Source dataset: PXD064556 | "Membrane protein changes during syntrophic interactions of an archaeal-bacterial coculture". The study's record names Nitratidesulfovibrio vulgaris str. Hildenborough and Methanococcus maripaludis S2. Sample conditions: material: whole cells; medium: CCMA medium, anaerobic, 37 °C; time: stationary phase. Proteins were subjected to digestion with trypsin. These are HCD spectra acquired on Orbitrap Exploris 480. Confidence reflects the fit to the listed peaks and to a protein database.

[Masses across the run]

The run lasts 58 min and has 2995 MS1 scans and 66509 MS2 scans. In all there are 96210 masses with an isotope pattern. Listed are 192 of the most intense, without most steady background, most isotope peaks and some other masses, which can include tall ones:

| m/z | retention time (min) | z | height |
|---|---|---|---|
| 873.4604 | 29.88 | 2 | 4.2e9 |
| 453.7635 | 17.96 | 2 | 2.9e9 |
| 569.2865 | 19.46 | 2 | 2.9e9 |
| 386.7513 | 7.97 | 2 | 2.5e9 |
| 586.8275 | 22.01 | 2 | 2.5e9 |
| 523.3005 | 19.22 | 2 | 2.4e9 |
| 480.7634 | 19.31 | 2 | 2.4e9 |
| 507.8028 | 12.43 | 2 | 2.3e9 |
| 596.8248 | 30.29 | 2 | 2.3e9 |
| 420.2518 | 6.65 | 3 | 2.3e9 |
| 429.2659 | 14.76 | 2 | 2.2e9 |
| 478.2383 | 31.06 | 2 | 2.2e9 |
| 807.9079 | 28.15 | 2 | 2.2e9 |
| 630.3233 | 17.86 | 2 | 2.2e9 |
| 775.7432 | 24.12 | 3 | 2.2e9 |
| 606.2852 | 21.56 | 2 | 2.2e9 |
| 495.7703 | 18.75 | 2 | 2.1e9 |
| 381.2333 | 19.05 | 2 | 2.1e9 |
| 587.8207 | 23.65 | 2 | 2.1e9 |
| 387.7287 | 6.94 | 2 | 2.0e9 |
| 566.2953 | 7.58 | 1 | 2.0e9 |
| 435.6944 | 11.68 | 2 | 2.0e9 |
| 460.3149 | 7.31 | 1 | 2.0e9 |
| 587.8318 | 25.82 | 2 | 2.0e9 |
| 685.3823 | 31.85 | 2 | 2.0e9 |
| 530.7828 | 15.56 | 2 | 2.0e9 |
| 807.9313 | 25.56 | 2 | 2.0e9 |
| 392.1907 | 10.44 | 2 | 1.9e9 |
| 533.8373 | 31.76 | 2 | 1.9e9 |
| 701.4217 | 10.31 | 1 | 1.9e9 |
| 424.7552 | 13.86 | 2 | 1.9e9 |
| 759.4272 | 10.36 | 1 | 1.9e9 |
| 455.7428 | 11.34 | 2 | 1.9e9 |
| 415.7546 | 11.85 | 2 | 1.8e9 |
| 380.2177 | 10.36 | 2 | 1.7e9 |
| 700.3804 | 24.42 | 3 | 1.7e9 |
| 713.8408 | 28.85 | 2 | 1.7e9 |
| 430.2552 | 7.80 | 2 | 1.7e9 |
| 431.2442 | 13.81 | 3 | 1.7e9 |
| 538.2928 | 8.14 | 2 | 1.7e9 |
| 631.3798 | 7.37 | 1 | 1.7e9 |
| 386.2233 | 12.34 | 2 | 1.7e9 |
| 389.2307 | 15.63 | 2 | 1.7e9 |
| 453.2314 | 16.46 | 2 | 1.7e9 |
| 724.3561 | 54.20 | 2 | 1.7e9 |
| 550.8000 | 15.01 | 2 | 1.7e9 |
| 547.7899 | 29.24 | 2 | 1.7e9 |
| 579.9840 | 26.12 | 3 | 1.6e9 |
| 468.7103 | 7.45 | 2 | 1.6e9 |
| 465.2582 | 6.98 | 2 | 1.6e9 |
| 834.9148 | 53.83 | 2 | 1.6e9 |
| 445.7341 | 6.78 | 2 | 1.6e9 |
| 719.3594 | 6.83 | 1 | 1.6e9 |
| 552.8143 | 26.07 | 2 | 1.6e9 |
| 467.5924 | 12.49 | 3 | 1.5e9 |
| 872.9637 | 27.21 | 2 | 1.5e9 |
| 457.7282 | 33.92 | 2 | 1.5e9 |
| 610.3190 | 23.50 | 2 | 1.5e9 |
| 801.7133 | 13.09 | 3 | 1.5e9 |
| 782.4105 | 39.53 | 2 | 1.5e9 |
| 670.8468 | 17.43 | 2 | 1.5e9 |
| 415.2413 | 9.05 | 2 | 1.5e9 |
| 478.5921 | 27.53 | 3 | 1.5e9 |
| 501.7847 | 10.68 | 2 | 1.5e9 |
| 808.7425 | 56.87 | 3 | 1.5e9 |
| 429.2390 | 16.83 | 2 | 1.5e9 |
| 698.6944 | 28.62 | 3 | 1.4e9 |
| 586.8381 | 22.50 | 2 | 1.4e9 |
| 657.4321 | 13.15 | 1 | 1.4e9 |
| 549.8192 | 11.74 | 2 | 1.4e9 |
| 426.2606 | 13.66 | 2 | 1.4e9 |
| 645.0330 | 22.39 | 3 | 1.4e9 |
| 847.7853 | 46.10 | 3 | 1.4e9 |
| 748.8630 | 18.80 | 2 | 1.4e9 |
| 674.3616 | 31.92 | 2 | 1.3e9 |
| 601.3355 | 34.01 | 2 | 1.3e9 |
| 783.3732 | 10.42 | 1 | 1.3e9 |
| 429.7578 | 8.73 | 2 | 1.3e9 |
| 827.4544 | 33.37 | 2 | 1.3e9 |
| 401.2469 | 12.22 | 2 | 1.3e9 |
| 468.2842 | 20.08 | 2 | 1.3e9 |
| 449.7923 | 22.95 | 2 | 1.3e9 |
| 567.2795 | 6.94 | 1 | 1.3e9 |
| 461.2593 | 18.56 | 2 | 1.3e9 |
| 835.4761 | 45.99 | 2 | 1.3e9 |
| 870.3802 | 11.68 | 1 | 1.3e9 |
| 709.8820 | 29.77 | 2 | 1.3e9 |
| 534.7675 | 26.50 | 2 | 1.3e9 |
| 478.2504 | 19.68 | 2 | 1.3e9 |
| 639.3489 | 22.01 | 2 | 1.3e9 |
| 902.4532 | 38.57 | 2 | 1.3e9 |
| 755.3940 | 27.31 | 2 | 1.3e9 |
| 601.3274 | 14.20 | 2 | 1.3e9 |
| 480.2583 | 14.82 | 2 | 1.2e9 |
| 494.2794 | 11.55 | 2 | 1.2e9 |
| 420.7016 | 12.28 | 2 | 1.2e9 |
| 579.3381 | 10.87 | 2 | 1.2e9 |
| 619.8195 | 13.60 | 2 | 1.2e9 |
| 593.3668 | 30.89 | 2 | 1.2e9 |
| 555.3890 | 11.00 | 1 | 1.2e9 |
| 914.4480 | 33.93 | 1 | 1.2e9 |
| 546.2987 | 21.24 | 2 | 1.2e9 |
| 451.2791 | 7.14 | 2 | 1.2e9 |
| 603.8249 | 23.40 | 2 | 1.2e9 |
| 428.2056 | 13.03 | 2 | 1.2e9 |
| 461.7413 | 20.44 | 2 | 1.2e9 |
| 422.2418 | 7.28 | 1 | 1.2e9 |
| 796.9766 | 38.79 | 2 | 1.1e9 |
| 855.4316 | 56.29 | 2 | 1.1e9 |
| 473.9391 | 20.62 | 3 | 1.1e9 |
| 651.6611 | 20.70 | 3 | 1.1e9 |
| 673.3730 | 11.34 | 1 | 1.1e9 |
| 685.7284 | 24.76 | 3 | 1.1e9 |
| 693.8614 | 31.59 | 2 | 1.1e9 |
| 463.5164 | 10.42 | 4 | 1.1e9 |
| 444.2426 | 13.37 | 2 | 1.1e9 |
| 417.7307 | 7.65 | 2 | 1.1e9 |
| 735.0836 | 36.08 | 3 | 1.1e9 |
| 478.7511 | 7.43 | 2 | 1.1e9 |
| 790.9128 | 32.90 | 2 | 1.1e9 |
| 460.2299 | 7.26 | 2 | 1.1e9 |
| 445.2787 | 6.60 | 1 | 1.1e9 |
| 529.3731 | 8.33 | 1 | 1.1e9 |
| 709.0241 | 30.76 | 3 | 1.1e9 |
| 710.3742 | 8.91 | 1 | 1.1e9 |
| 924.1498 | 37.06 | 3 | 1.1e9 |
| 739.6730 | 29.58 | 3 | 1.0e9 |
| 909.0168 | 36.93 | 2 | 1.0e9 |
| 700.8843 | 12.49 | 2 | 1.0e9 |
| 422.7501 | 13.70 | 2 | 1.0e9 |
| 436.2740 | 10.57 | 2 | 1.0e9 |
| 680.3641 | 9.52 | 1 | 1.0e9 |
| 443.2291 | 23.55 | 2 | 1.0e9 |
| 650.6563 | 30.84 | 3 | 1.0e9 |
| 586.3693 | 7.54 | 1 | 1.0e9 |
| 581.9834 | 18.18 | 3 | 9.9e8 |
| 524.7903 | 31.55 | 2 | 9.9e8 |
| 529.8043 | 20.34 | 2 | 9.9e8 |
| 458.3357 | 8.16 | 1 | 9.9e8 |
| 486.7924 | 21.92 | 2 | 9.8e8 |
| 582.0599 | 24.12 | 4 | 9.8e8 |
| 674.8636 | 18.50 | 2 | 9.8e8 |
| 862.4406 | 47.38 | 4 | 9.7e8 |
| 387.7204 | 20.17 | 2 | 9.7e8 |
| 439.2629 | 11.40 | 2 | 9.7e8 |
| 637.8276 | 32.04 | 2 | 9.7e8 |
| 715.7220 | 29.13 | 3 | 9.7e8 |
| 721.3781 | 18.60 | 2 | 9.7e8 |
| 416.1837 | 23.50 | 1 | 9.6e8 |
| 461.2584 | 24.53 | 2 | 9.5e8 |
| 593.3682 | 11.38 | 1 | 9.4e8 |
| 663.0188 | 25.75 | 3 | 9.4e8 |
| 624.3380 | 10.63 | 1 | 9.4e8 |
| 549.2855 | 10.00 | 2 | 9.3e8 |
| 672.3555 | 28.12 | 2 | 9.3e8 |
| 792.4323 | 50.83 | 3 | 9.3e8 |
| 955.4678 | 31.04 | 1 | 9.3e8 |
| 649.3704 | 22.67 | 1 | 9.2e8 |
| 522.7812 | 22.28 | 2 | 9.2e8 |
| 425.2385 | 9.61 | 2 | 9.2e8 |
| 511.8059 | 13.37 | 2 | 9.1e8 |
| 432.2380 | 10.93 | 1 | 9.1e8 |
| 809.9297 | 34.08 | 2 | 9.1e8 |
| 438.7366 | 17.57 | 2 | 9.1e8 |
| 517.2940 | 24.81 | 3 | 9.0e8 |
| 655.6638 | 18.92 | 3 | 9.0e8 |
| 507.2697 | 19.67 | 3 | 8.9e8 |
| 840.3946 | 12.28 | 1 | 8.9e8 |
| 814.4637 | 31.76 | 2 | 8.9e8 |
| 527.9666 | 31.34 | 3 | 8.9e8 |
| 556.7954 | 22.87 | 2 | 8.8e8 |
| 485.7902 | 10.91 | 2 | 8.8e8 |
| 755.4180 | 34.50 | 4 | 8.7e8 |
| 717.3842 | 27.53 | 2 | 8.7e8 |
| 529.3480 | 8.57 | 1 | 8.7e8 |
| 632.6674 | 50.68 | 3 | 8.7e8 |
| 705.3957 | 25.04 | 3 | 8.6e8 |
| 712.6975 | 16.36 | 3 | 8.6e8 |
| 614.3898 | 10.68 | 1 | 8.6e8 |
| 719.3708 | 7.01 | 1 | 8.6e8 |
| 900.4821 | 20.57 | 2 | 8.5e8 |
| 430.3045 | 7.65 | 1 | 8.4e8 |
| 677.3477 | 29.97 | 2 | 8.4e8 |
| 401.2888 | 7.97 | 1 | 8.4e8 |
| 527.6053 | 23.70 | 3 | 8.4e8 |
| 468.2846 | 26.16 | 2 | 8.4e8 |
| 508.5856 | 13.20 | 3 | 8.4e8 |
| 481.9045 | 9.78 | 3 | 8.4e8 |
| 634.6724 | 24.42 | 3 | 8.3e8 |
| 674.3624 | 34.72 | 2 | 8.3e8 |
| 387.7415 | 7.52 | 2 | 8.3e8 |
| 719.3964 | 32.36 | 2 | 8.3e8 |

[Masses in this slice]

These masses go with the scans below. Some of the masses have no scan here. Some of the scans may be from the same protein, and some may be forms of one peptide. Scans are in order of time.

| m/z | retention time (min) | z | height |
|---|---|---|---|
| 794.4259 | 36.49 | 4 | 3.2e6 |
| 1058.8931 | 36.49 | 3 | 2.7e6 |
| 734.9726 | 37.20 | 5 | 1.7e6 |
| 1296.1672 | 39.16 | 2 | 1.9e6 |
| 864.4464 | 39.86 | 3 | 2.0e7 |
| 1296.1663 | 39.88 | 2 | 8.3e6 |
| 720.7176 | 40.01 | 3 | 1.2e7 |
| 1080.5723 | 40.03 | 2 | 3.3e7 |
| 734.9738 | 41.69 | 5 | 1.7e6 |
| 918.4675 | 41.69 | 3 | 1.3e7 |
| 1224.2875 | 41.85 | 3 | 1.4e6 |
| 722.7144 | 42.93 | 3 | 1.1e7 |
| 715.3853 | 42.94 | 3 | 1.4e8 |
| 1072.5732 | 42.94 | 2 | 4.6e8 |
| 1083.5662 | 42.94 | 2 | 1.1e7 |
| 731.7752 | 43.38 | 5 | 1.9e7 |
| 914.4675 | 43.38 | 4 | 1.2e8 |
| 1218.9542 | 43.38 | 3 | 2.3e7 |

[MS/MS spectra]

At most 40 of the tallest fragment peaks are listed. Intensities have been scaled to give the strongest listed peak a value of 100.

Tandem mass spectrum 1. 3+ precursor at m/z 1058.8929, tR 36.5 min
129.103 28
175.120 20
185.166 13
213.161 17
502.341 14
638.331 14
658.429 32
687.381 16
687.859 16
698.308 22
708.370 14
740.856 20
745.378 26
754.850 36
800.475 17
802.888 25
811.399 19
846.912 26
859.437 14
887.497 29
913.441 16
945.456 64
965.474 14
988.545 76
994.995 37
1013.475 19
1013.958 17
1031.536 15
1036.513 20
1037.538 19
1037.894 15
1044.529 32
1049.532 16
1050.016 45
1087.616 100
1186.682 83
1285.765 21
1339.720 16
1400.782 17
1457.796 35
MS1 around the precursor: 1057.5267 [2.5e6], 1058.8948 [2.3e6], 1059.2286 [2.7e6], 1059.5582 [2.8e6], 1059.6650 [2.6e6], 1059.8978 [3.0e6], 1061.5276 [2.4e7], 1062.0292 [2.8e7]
Call: STLGPKGM[Oxidation]DKMLVDDLGDVVVTNDGVTILR
Confidence: 75%
Other candidates: STLGPKGMDKM[Oxidation]LVDDLGDVVVTNDGVTILR - 25%
Same sequence; the site is what is uncertain.
From: Thermosome subunit (groL, A0A2L1CBG1, Methanococcus maripaludis)
Fragment ions (top candidate): 175.120 y1; 185.166 LV-CO internal; 213.161 LV internal; 502.341 y4; 638.331 b12^2; 658.429 y6; 687.859 b13^2; 745.378 b14^2; 802.888 b15^2; 859.437 b16^2; 887.497 y8; 945.456 b18^2; 988.545 y9; 994.995 b19^2; 1031.536 b10; 1044.529 b20^2; 1087.616 y10; 1186.682 y11; 1285.765 y12; 1400.782 y13; 1457.796 y14

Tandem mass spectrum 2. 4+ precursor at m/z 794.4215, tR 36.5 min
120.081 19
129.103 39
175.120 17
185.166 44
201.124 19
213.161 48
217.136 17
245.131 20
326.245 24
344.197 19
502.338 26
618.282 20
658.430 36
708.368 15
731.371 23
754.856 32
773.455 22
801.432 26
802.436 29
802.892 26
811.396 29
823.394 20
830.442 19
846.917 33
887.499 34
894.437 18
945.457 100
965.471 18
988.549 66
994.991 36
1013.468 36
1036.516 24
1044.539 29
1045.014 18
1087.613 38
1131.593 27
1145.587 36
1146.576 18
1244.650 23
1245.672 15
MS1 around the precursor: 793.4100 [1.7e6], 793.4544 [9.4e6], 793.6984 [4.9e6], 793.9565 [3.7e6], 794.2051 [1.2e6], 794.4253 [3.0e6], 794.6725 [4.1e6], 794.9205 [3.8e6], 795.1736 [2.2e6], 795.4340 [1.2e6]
Call: STLGPKGMDKM[Oxidation]LVDDLGDVVVTNDGVTILR
Confidence: 50%
Other candidates: STLGPKGM[Oxidation]DKMLVDDLGDVVVTNDGVTILR - 40%
Same sequence; the site is what is uncertain.
From: Thermosome subunit (groL, A0A2L1CBG1, Methanococcus maripaludis)
Fragment ions (top candidate): 175.120 y1; 502.338 y4; 658.430 y6; 773.455 y7; 802.892 b15^2; 887.499 y8; 945.457 b18^2; 988.549 y9; 994.991 b19^2; 1044.539 b20^2; 1087.613 y10
Looks chimeric with: RVVEGQDMHGNDGIIAMSDIAAADFGTEVR/4 at m/z 794.38, with 708.368 y6; 894.437 y8; 965.471 y9; 1036.516 y10

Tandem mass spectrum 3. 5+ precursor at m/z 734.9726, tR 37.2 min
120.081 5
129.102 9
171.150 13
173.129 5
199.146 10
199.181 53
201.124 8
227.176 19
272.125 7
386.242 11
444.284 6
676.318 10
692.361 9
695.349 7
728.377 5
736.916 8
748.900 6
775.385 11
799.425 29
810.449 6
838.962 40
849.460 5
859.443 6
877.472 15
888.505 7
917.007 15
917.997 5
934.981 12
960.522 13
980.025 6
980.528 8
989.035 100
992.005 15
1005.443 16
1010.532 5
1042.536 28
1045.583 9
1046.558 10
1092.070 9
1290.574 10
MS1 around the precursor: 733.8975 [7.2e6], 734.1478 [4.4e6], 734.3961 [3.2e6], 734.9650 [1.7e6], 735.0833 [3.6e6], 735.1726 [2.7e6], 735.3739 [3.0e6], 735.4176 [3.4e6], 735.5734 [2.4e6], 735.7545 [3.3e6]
Call: GMDKMLVDDLGDVVVTNDGVTILREM[Oxidation]SVEHPAAK
Confidence: 90%
Other candidates: none found
From: Thermosome subunit (groL, A0A2L1CBG1, Methanococcus maripaludis)
Fragment ions: 129.102 y1-H2O; 201.124 y2-NH3; 272.125 GDV internal; 386.242 y4; 676.318 b6; 692.361 y12^2; 695.349 y19^3; 728.377 y20^3; 748.900 y13^2; 775.385 b7; 799.425 y14^2; 877.472 y16^2; 934.981 y17^2; 992.005 y18^2; 1005.443 b9; 1010.532 y19-CH4SO^2; 1042.536 y19^2; 1092.070 y20^2; 1290.574 b12

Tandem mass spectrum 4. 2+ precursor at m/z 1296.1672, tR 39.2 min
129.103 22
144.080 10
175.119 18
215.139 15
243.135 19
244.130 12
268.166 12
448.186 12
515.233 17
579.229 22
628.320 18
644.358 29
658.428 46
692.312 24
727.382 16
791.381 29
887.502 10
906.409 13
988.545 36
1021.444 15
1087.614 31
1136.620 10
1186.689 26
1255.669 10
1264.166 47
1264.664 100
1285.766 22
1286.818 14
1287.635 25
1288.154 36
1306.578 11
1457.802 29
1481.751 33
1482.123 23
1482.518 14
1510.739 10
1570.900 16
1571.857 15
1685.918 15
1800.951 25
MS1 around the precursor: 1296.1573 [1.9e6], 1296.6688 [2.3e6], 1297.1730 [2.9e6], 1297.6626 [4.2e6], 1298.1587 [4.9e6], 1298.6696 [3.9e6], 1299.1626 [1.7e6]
Call: GM[Oxidation]DKMLVDDLGDVVVTNDGVTILR
Confidence: 98%
Other candidates: none found
From: Thermosome subunit (groL, A0A2L1CBG1, Methanococcus maripaludis)
Fragment ions: 175.119 y1; 215.139 TI internal; 244.130 DK internal; 448.186 b4; 515.233 b5-CH4SO; 579.229 b5; 628.320 b6-CH4SO; 658.428 y6; 692.312 b6; 727.382 b7-CH4SO; 791.381 b7; 887.502 y8; 906.409 b8; 988.545 y9; 1021.444 b9; 1087.614 y10; 1136.620 y21^2; 1186.689 y11; 1264.166 precursor-CH4SO^2; 1264.664 precursor-CH4SO^2 M+1; 1285.766 y12; 1287.635 precursor-NH3^2; 1306.578 b12; 1457.802 y14; 1570.900 y15; 1685.918 y16; 1800.951 y17

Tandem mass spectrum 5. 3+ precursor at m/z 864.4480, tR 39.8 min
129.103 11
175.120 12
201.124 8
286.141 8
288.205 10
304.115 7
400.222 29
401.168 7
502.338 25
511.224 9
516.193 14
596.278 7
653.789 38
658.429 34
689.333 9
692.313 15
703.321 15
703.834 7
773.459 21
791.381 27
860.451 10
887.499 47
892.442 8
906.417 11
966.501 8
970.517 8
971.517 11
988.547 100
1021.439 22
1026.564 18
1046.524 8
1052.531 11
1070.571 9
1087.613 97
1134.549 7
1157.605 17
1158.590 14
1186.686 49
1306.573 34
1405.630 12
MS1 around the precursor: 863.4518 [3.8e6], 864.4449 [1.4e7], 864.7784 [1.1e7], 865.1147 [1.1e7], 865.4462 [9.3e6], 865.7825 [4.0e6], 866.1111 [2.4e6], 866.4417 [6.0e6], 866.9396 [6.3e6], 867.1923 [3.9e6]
The same neutral mass as scan 4, in a different charge state. A modification may sit on another residue here, which would move the fragments between the two sites. Shared peaks include scan 4's b9, b12, y1, y6, y8, y9, y10 and y11.
Call: GMDKM[Oxidation]LVDDLGDVVVTNDGVTILR
Confidence: 60%
Other candidates: GM[Oxidation]DKMLVDDLGDVVVTNDGVTILR - 40%
Same sequence; the site is what is uncertain.
From: Thermosome subunit (groL, A0A2L1CBG1, Methanococcus maripaludis)
Fragment ions (top candidate): 175.120 y1; 201.124 VT internal; 286.141 DLG internal; 288.205 y2; 401.168 DDLG internal; 502.338 y4; 511.224 b9^2; 596.278 b11^2; 653.789 b12^2; 658.429 y6; 692.313 b6; 703.321 b13^2; 773.459 y7; 791.381 b7; 887.499 y8; 906.417 b8; 971.517 y9-NH3; 988.547 y9; 1021.439 b9; 1087.613 y10; 1186.686 y11; 1306.573 b12; 1405.630 b13

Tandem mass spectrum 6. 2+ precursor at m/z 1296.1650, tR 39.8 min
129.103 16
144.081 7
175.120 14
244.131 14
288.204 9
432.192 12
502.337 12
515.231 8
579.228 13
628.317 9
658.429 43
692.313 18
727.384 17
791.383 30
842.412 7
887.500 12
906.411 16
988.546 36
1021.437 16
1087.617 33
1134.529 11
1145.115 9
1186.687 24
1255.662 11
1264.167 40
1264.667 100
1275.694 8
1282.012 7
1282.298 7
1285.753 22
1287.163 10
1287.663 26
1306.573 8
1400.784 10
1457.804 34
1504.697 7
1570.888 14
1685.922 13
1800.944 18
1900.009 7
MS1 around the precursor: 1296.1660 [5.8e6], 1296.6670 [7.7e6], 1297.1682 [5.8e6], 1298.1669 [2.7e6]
Same precursor as scan 4. A modification may sit on another residue here, which would move the fragments between the two sites. Shared peaks include that scan's y9, y10, y11, y12, y14, y15, y16 and y17.
Call: GMDKM[Oxidation]LVDDLGDVVVTNDGVTILR
Confidence: 95%
Other candidates: none found
From: Thermosome subunit (groL, A0A2L1CBG1, Methanococcus maripaludis)
Fragment ions: 175.120 y1; 244.131 DK internal; 288.204 y2; 432.192 b4; 502.337 y4; 515.231 b5-CH4SO; 579.228 b5; 628.317 b6-CH4SO; 658.429 y6; 692.313 b6; 727.384 b7-CH4SO; 791.383 b7; 842.412 b8-CH4SO; 887.500 y8; 906.411 b8; 988.546 y9; 1021.437 b9; 1087.617 y10; 1134.529 b10; 1186.687 y11; 1264.167 precursor-CH4SO^2; 1264.667 precursor-CH4SO^2 M+1; 1285.753 y12; 1287.163 precursor-H2O^2; 1287.663 precursor-H2O^2 M+1; 1306.573 b12; 1400.784 y13; 1457.804 y14; 1504.697 b14; 1570.888 y15; 1685.922 y16; 1800.944 y17; 1900.009 y18

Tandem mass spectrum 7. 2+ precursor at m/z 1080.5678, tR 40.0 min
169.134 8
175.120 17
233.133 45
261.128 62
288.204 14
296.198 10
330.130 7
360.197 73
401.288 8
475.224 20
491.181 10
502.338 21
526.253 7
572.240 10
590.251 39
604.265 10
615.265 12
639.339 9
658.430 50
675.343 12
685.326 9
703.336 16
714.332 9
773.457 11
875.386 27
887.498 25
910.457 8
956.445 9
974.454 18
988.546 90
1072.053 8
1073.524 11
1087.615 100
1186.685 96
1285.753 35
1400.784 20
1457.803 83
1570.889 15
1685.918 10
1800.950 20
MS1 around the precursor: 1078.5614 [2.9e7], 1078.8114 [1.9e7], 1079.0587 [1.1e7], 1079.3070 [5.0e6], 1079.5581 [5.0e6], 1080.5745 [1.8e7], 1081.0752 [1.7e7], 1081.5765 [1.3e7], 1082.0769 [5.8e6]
Against scan 6, this peptide measures about 431.19 Da lighter. Shared peaks include that scan's y10, y11, y12, y13, y14, y15, y16 and y17. Moved by the same mass: scan 6's b7 to 360.197 (b3 here), b8 to 475.224 (b4 here), b9 to 590.251 (b5 here), b10 to 703.336 (b6 here), b12 to 875.386 (b8 here).
Call: M[Oxidation]LVDDLGDVVVTNDGVTILR
Confidence: 99%
Other candidates: none found
From: Thermosome subunit (groL, A0A2L1CBG1, Methanococcus maripaludis)
Fragment ions: 175.120 y1; 233.133 a2; 261.128 b2; 288.204 y2; 296.198 b3-CH4SO; 330.130 VDD internal; 360.197 b3; 401.288 y3; 475.224 b4; 502.338 y4; 526.253 b5-CH4SO; 572.240 b5-H2O; 590.251 b5; 639.339 b6-CH4SO; 658.430 y6; 675.343 a6; 685.326 b6-H2O; 703.336 b6; 773.457 y7; 875.386 b8; 887.498 y8; 910.457 b9-CH4SO; 956.445 b9-H2O; 974.454 b9; 988.546 y9; 1072.053 precursor-NH3^2; 1073.524 b10; 1087.615 y10; 1186.685 y11; 1285.753 y12; 1400.784 y13; 1457.803 y14; 1570.889 y15; 1685.918 y16; 1800.950 y17

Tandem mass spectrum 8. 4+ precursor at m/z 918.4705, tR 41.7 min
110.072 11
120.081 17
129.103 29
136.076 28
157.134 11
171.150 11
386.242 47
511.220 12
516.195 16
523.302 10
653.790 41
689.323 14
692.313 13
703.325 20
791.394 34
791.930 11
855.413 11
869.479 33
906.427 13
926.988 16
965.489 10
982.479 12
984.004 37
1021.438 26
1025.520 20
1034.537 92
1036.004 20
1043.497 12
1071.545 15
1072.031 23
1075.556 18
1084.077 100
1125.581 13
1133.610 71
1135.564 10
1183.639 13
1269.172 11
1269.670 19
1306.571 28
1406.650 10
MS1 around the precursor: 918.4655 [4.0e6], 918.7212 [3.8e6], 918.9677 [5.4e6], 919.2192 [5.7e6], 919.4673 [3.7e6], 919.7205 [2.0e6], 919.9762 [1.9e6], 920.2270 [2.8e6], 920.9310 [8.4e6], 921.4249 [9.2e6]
Call: GMDKM[Oxidation]LVDDLGDVVVTNDGVTILREMSVEHPAAK
Confidence: 50%
Other candidates: GM[Oxidation]DKMLVDDLGDVVVTNDGVTILREMSVEHPAAK - 40%
Same sequence; the site is what is uncertain.
From: Thermosome subunit (groL, A0A2L1CBG1, Methanococcus maripaludis)
Fragment ions (top candidate): 110.072 imm(H); 129.103 y1-H2O; 386.242 y4; 511.220 b9^2; 523.302 y5; 653.790 b12^2; 692.313 b6; 703.325 b13^2; 791.394 b7; 869.479 y16^2; 906.427 b8; 926.988 y17^2; 984.004 y18^2; 1021.438 b9; 1025.520 y19-H2O^2; 1034.537 y19^2; 1075.556 y20-NH3^2; 1084.077 y20^2; 1133.610 y21^2; 1269.172 y24^2; 1269.670 y24^2 M+1; 1306.571 b12

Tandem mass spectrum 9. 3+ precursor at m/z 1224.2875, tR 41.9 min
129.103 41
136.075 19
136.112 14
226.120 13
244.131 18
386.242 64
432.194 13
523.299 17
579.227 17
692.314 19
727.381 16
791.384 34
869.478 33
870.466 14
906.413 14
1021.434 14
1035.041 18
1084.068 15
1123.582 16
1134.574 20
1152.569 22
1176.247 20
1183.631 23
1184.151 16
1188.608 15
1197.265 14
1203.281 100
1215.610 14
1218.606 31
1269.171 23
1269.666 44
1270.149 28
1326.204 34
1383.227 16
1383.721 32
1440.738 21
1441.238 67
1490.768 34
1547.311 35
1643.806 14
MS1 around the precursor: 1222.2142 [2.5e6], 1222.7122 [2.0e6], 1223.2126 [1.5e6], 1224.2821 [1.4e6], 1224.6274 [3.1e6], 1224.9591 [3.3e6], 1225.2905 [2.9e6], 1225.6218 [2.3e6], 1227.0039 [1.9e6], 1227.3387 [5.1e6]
Against scan 4, this peptide measures about 1079.52 Da heavier. Recurring here: that scan's b5, b6, b7, b8 and b9.
Call: GMDKM[Oxidation]LVDDLGDVVVTNDGVTILREMSVEHPAAK
Confidence: 80%
Other candidates: GM[Oxidation]DKMLVDDLGDVVVTNDGVTILREMSVEHPAAK - 10%
Same sequence; the site is what is uncertain.
From: Thermosome subunit (groL, A0A2L1CBG1, Methanococcus maripaludis)
Fragment ions (top candidate): 129.103 y1-H2O; 386.242 y4; 432.194 b4; 523.299 y5; 579.227 b5; 692.314 b6; 727.381 b7-CH4SO; 791.384 b7; 869.478 y16^2; 906.413 b8; 1021.434 b9; 1084.068 y20^2; 1152.569 b22^2; 1218.606 precursor-NH3^3; 1269.171 y24^2; 1269.666 y24^2 M+1; 1383.227 y26^2; 1383.721 y26^2 M+1; 1440.738 y27^2; 1441.238 y27^2 M+1

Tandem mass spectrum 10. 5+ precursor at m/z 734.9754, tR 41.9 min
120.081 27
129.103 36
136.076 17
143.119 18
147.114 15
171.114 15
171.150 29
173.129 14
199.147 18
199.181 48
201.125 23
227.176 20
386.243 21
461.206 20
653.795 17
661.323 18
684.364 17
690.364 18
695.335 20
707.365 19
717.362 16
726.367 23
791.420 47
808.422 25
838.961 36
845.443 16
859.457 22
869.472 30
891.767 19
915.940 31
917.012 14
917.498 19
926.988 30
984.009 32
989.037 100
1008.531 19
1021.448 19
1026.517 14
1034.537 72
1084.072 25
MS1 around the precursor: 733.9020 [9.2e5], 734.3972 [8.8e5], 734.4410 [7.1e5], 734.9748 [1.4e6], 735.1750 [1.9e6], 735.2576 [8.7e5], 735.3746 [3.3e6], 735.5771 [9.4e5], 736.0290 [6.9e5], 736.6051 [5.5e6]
Call: GMDKM[Oxidation]LVDDLGDVVVTNDGVTILREMSVEHPAAK
Confidence: 55%
Other candidates: GM[Oxidation]DKMLVDDLGDVVVTNDGVTILREMSVEHPAAK - 35%
Same sequence; the site is what is uncertain.
From: Thermosome subunit (groL, A0A2L1CBG1, Methanococcus maripaludis)
Fragment ions (top candidate): 129.103 y1-H2O; 147.114 y1; 201.125 y2-NH3; 386.243 y4; 653.795 b12^2; 684.364 y12^2; 869.472 y16^2; 926.988 y17^2; 984.009 y18^2; 1021.448 b9; 1034.537 y19^2; 1084.072 y20^2

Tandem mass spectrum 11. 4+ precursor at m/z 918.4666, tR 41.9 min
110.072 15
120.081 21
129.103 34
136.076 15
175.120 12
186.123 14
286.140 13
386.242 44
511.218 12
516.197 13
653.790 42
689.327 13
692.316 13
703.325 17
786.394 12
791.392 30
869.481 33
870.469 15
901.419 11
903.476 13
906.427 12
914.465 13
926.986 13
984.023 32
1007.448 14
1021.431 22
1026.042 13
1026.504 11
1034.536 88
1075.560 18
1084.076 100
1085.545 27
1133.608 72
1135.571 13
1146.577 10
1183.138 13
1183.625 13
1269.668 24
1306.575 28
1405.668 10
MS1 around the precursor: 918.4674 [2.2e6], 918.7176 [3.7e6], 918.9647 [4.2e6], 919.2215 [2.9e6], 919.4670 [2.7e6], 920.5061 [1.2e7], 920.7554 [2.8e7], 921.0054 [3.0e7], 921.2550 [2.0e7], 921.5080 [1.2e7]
Call: GMDKM[Oxidation]LVDDLGDVVVTNDGVTILREMSVEHPAAK
Confidence: 50%
Other candidates: GM[Oxidation]DKMLVDDLGDVVVTNDGVTILREMSVEHPAAK - 40%
Same sequence; the site is what is uncertain.
From: Thermosome subunit (groL, A0A2L1CBG1, Methanococcus maripaludis)
Fragment ions (top candidate): 110.072 imm(H); 129.103 y1-H2O; 286.140 DLG internal; 386.242 y4; 511.218 b9^2; 653.790 b12^2; 692.316 b6; 703.325 b13^2; 791.392 b7; 869.481 y16^2; 901.419 b17-NH3^2; 906.427 b8; 926.986 y17^2; 984.023 y18^2; 1021.431 b9; 1034.536 y19^2; 1075.560 y20-NH3^2; 1084.076 y20^2; 1133.608 y21^2; 1183.138 y22^2; 1306.575 b12; 1405.668 b13

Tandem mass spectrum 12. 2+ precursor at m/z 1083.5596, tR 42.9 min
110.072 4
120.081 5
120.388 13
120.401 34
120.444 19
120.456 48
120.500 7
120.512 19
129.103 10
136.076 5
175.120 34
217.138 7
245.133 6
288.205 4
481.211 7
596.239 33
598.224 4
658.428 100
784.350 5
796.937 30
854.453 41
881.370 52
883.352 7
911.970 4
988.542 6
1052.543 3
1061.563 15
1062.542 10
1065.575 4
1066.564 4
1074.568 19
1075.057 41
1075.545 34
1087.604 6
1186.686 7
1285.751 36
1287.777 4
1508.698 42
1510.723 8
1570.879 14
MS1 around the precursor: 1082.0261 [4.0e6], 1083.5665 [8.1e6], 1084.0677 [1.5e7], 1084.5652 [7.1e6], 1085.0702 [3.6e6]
Compared with scan 7, this peptide measures about 5.98 Da heavier. Shared peaks include that scan's y1, y2, y6, y9, y11, y12 and y15. Moved by the same mass: scan 7's b4 to 481.211, b5 to 596.239, b8 to 881.370.
Call: MLVDDLGDVVVTNDGVTILR with a sodium ion in place of a proton (+21.982 Da); the site is not settled
Confidence: 90%
Other candidates: none found
From: Thermosome subunit (groL, A0A2L1CBG1, Methanococcus maripaludis)
Fragment ions: 175.120 y1; 217.138 a2; 245.133 b2; 288.205 y2; 481.211 b4; 596.239 b5; 658.428 y6; 881.370 b8; 911.970 y17^2; 988.542 y9; 1075.057 precursor-NH3^2; 1186.686 y11; 1285.751 y12; 1508.698 b14; 1570.879 y15

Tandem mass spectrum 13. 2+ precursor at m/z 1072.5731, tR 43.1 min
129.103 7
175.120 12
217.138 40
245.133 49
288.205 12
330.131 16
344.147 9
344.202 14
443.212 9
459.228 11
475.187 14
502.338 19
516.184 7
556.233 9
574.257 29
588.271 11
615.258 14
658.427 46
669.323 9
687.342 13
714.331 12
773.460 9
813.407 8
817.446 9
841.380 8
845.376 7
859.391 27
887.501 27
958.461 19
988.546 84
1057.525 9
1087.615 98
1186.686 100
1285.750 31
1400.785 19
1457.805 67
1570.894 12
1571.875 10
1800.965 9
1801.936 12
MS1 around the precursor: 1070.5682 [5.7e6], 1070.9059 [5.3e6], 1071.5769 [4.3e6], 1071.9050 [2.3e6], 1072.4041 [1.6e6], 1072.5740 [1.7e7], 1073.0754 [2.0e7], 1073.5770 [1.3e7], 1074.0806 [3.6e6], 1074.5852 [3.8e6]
Compared with scan 7, the neutral mass is about 15.99 Da lighter. Shared peaks include scan 7's y8, y9, y10, y11, y12, y13, y14 and y15. Moved by the same mass: that scan's b2 to 245.133, b3 to 344.202, b4 to 459.228, b5 to 574.257, b6 to 687.342.
Call: MLVDDLGDVVVTNDGVTILR
Confidence: 99%
Other candidates: none found
From: Thermosome subunit (groL, A0A2L1CBG1, Methanococcus maripaludis)
Fragment ions: 175.120 y1; 217.138 a2; 245.133 b2; 288.205 y2; 330.131 VDD internal; 344.147 DDL internal; 344.202 b3; 459.228 b4; 502.338 y4; 574.257 b5; 658.427 y6; 687.342 b6; 773.460 y7; 841.380 b8-H2O; 859.391 b8; 887.501 y8; 958.461 b9; 988.546 y9; 1057.525 b10; 1087.615 y10; 1186.686 y11; 1285.750 y12; 1400.785 y13; 1457.805 y14; 1570.894 y15

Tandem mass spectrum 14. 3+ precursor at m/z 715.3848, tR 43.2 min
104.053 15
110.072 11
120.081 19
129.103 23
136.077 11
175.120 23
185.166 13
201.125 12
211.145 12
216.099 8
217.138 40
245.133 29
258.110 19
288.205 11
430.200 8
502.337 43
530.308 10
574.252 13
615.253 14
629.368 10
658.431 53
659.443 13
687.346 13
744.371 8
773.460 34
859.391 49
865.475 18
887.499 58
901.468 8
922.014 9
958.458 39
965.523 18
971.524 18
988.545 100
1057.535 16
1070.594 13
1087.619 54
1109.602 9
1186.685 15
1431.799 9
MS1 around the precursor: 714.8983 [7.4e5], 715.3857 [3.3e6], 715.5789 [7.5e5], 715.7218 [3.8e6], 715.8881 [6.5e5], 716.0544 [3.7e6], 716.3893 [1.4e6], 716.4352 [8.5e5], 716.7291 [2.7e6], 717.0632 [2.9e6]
The same neutral mass as scan 13, at another charge and at about the same time. The peaks in common include that scan's y2, y4, y6, y7, y8, y9, y10 and y11.
Call: MLVDDLGDVVVTNDGVTILR
Confidence: 99%
Other candidates: none found
From: Thermosome subunit (groL, A0A2L1CBG1, Methanococcus maripaludis)
Fragment ions: 104.053 imm(M); 175.120 y1; 201.125 VT internal; 216.099 TN internal; 217.138 a2; 245.133 b2; 288.205 y2; 502.337 y4; 574.252 b5; 658.431 y6; 687.346 b6; 744.371 b7; 773.460 y7; 859.391 b8; 887.499 y8; 958.458 b9; 971.524 y9-NH3; 988.545 y9; 1057.535 b10; 1070.594 y10-NH3; 1087.619 y10; 1186.685 y11

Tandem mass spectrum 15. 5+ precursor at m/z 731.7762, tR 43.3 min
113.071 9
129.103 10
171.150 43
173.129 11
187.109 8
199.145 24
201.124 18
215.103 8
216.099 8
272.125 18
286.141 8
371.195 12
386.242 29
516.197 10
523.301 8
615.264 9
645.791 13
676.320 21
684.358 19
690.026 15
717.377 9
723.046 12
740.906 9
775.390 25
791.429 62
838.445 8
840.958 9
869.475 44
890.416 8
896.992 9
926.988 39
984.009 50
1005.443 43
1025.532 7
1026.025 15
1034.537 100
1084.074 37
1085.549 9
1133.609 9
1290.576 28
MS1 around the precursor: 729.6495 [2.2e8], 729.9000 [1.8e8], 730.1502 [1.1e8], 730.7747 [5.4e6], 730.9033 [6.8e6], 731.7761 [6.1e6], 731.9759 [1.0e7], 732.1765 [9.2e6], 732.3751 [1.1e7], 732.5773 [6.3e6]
Compared with scan 3, this peptide measures about 15.98 Da lighter. The peaks in common include that scan's b6, b7, b9, b12 and y4. Shifted by that mass, divided by the ion's charge: scan 3's y12^2 to 684.358, y13^2 to 740.906, y14^2 to 791.429, y16^2 to 869.475, y17^2 to 926.988.
Call: GMDKMLVDDLGDVVVTNDGVTILREMSVEHPAAK
Confidence: 99%
Other candidates: none found
From: Thermosome subunit (groL, A0A2L1CBG1, Methanococcus maripaludis)
Fragment ions: 129.103 y1-H2O; 171.150 VV-CO internal; 187.109 SV internal; 199.145 VV internal; 201.124 y2-NH3; 215.103 VD internal; 216.099 TN internal; 272.125 GDV internal; 286.141 DLG internal; 371.195 GDVV internal; 386.242 y4; 523.301 y5; 645.791 b12^2; 676.320 b6; 684.358 y12^2; 690.026 y19^3; 723.046 y20^3; 740.906 y13^2; 775.390 b7; 791.429 y14^2; 838.445 y8; 840.958 y15^2; 869.475 y16^2; 890.416 b8; 926.988 y17^2; 984.009 y18^2; 1005.443 b9; 1025.532 y19-H2O^2; 1026.025 y19-NH3^2; 1034.537 y19^2; 1084.074 y20^2; 1133.609 y21^2; 1290.576 b12

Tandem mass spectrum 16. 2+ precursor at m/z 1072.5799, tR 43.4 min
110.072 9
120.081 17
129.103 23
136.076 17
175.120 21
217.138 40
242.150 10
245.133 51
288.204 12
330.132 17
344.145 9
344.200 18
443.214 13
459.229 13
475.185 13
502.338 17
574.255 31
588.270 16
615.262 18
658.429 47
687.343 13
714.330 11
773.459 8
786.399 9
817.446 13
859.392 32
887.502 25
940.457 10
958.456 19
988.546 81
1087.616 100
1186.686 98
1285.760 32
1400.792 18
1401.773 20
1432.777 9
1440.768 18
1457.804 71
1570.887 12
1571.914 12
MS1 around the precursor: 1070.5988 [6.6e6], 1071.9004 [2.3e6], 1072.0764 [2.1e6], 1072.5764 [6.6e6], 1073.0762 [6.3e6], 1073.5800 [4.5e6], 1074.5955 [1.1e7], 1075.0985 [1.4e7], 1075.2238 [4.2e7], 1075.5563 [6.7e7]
Same neutral mass as scan 14, in a different charge state and at about the same time. The peaks in common include that scan's y2, y4, y6, y7, y8, y9, y10 and y11.
Call: MLVDDLGDVVVTNDGVTILR
Confidence: 99%
Other candidates: none found
From: Thermosome subunit (groL, A0A2L1CBG1, Methanococcus maripaludis)
Fragment ions: 175.120 y1; 217.138 a2; 245.133 b2; 288.204 y2; 330.132 VDD internal; 344.145 DDL internal; 344.200 b3; 443.214 LVDD internal; 459.229 b4; 502.338 y4; 574.255 b5; 658.429 y6; 687.343 b6; 773.459 y7; 859.392 b8; 887.502 y8; 940.457 b9-H2O; 958.456 b9; 988.546 y9; 1087.616 y10; 1186.686 y11; 1285.760 y12; 1400.792 y13; 1440.768 y14-NH3; 1457.804 y14; 1570.887 y15

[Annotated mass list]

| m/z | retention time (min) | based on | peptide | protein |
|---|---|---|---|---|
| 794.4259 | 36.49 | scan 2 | STLGPKGMDKM[Oxidation]LVDDLGDVVVTNDGVTILR (site uncertain) | groL |
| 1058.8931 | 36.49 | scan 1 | STLGPKGM[Oxidation]DKMLVDDLGDVVVTNDGVTILR (site uncertain) | groL |
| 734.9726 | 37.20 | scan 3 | GMDKMLVDDLGDVVVTNDGVTILREM[Oxidation]SVEHPAAK | groL |
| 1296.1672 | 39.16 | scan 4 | GM[Oxidation]DKMLVDDLGDVVVTNDGVTILR | groL |
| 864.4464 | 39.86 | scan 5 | GMDKM[Oxidation]LVDDLGDVVVTNDGVTILR (site uncertain) | groL |
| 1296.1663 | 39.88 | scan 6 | GMDKM[Oxidation]LVDDLGDVVVTNDGVTILR | groL |
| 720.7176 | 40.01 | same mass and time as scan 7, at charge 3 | M[Oxidation]LVDDLGDVVVTNDGVTILR | groL |
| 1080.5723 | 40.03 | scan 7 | M[Oxidation]LVDDLGDVVVTNDGVTILR | groL |
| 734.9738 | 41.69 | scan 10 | GMDKM[Oxidation]LVDDLGDVVVTNDGVTILREMSVEHPAAK (site uncertain) | groL |
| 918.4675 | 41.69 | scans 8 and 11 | GMDKM[Oxidation]LVDDLGDVVVTNDGVTILREMSVEHPAAK (site uncertain) | groL |
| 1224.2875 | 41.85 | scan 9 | GMDKM[Oxidation]LVDDLGDVVVTNDGVTILREMSVEHPAAK (site uncertain) | groL |
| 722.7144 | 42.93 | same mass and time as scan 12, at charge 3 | MLVDDLGDVVVTNDGVTILR + a sodium ion in place of a proton (+21.982 Da) (site open) | groL |
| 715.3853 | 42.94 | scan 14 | MLVDDLGDVVVTNDGVTILR | groL |
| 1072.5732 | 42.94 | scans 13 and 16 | MLVDDLGDVVVTNDGVTILR | groL |
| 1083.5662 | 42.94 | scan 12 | MLVDDLGDVVVTNDGVTILR plus a sodium ion in place of a proton (+21.982 Da), site not determined | groL |
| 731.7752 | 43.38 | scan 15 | GMDKMLVDDLGDVVVTNDGVTILREMSVEHPAAK | groL |
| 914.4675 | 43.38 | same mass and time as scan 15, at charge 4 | GMDKMLVDDLGDVVVTNDGVTILREMSVEHPAAK | groL |
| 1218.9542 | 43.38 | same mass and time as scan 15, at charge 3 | GMDKMLVDDLGDVVVTNDGVTILREMSVEHPAAK | groL |

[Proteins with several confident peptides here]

- Scans 1, 2, 3, 4, 5, 6, 7, 8, 9, 10, 11, 12, 13, 14, 15 and 16: 4 peptides of Thermosome subunit (groL, A0A2L1CBG1, Methanococcus maripaludis). These scans cover residues 37-76 of its 543 residues.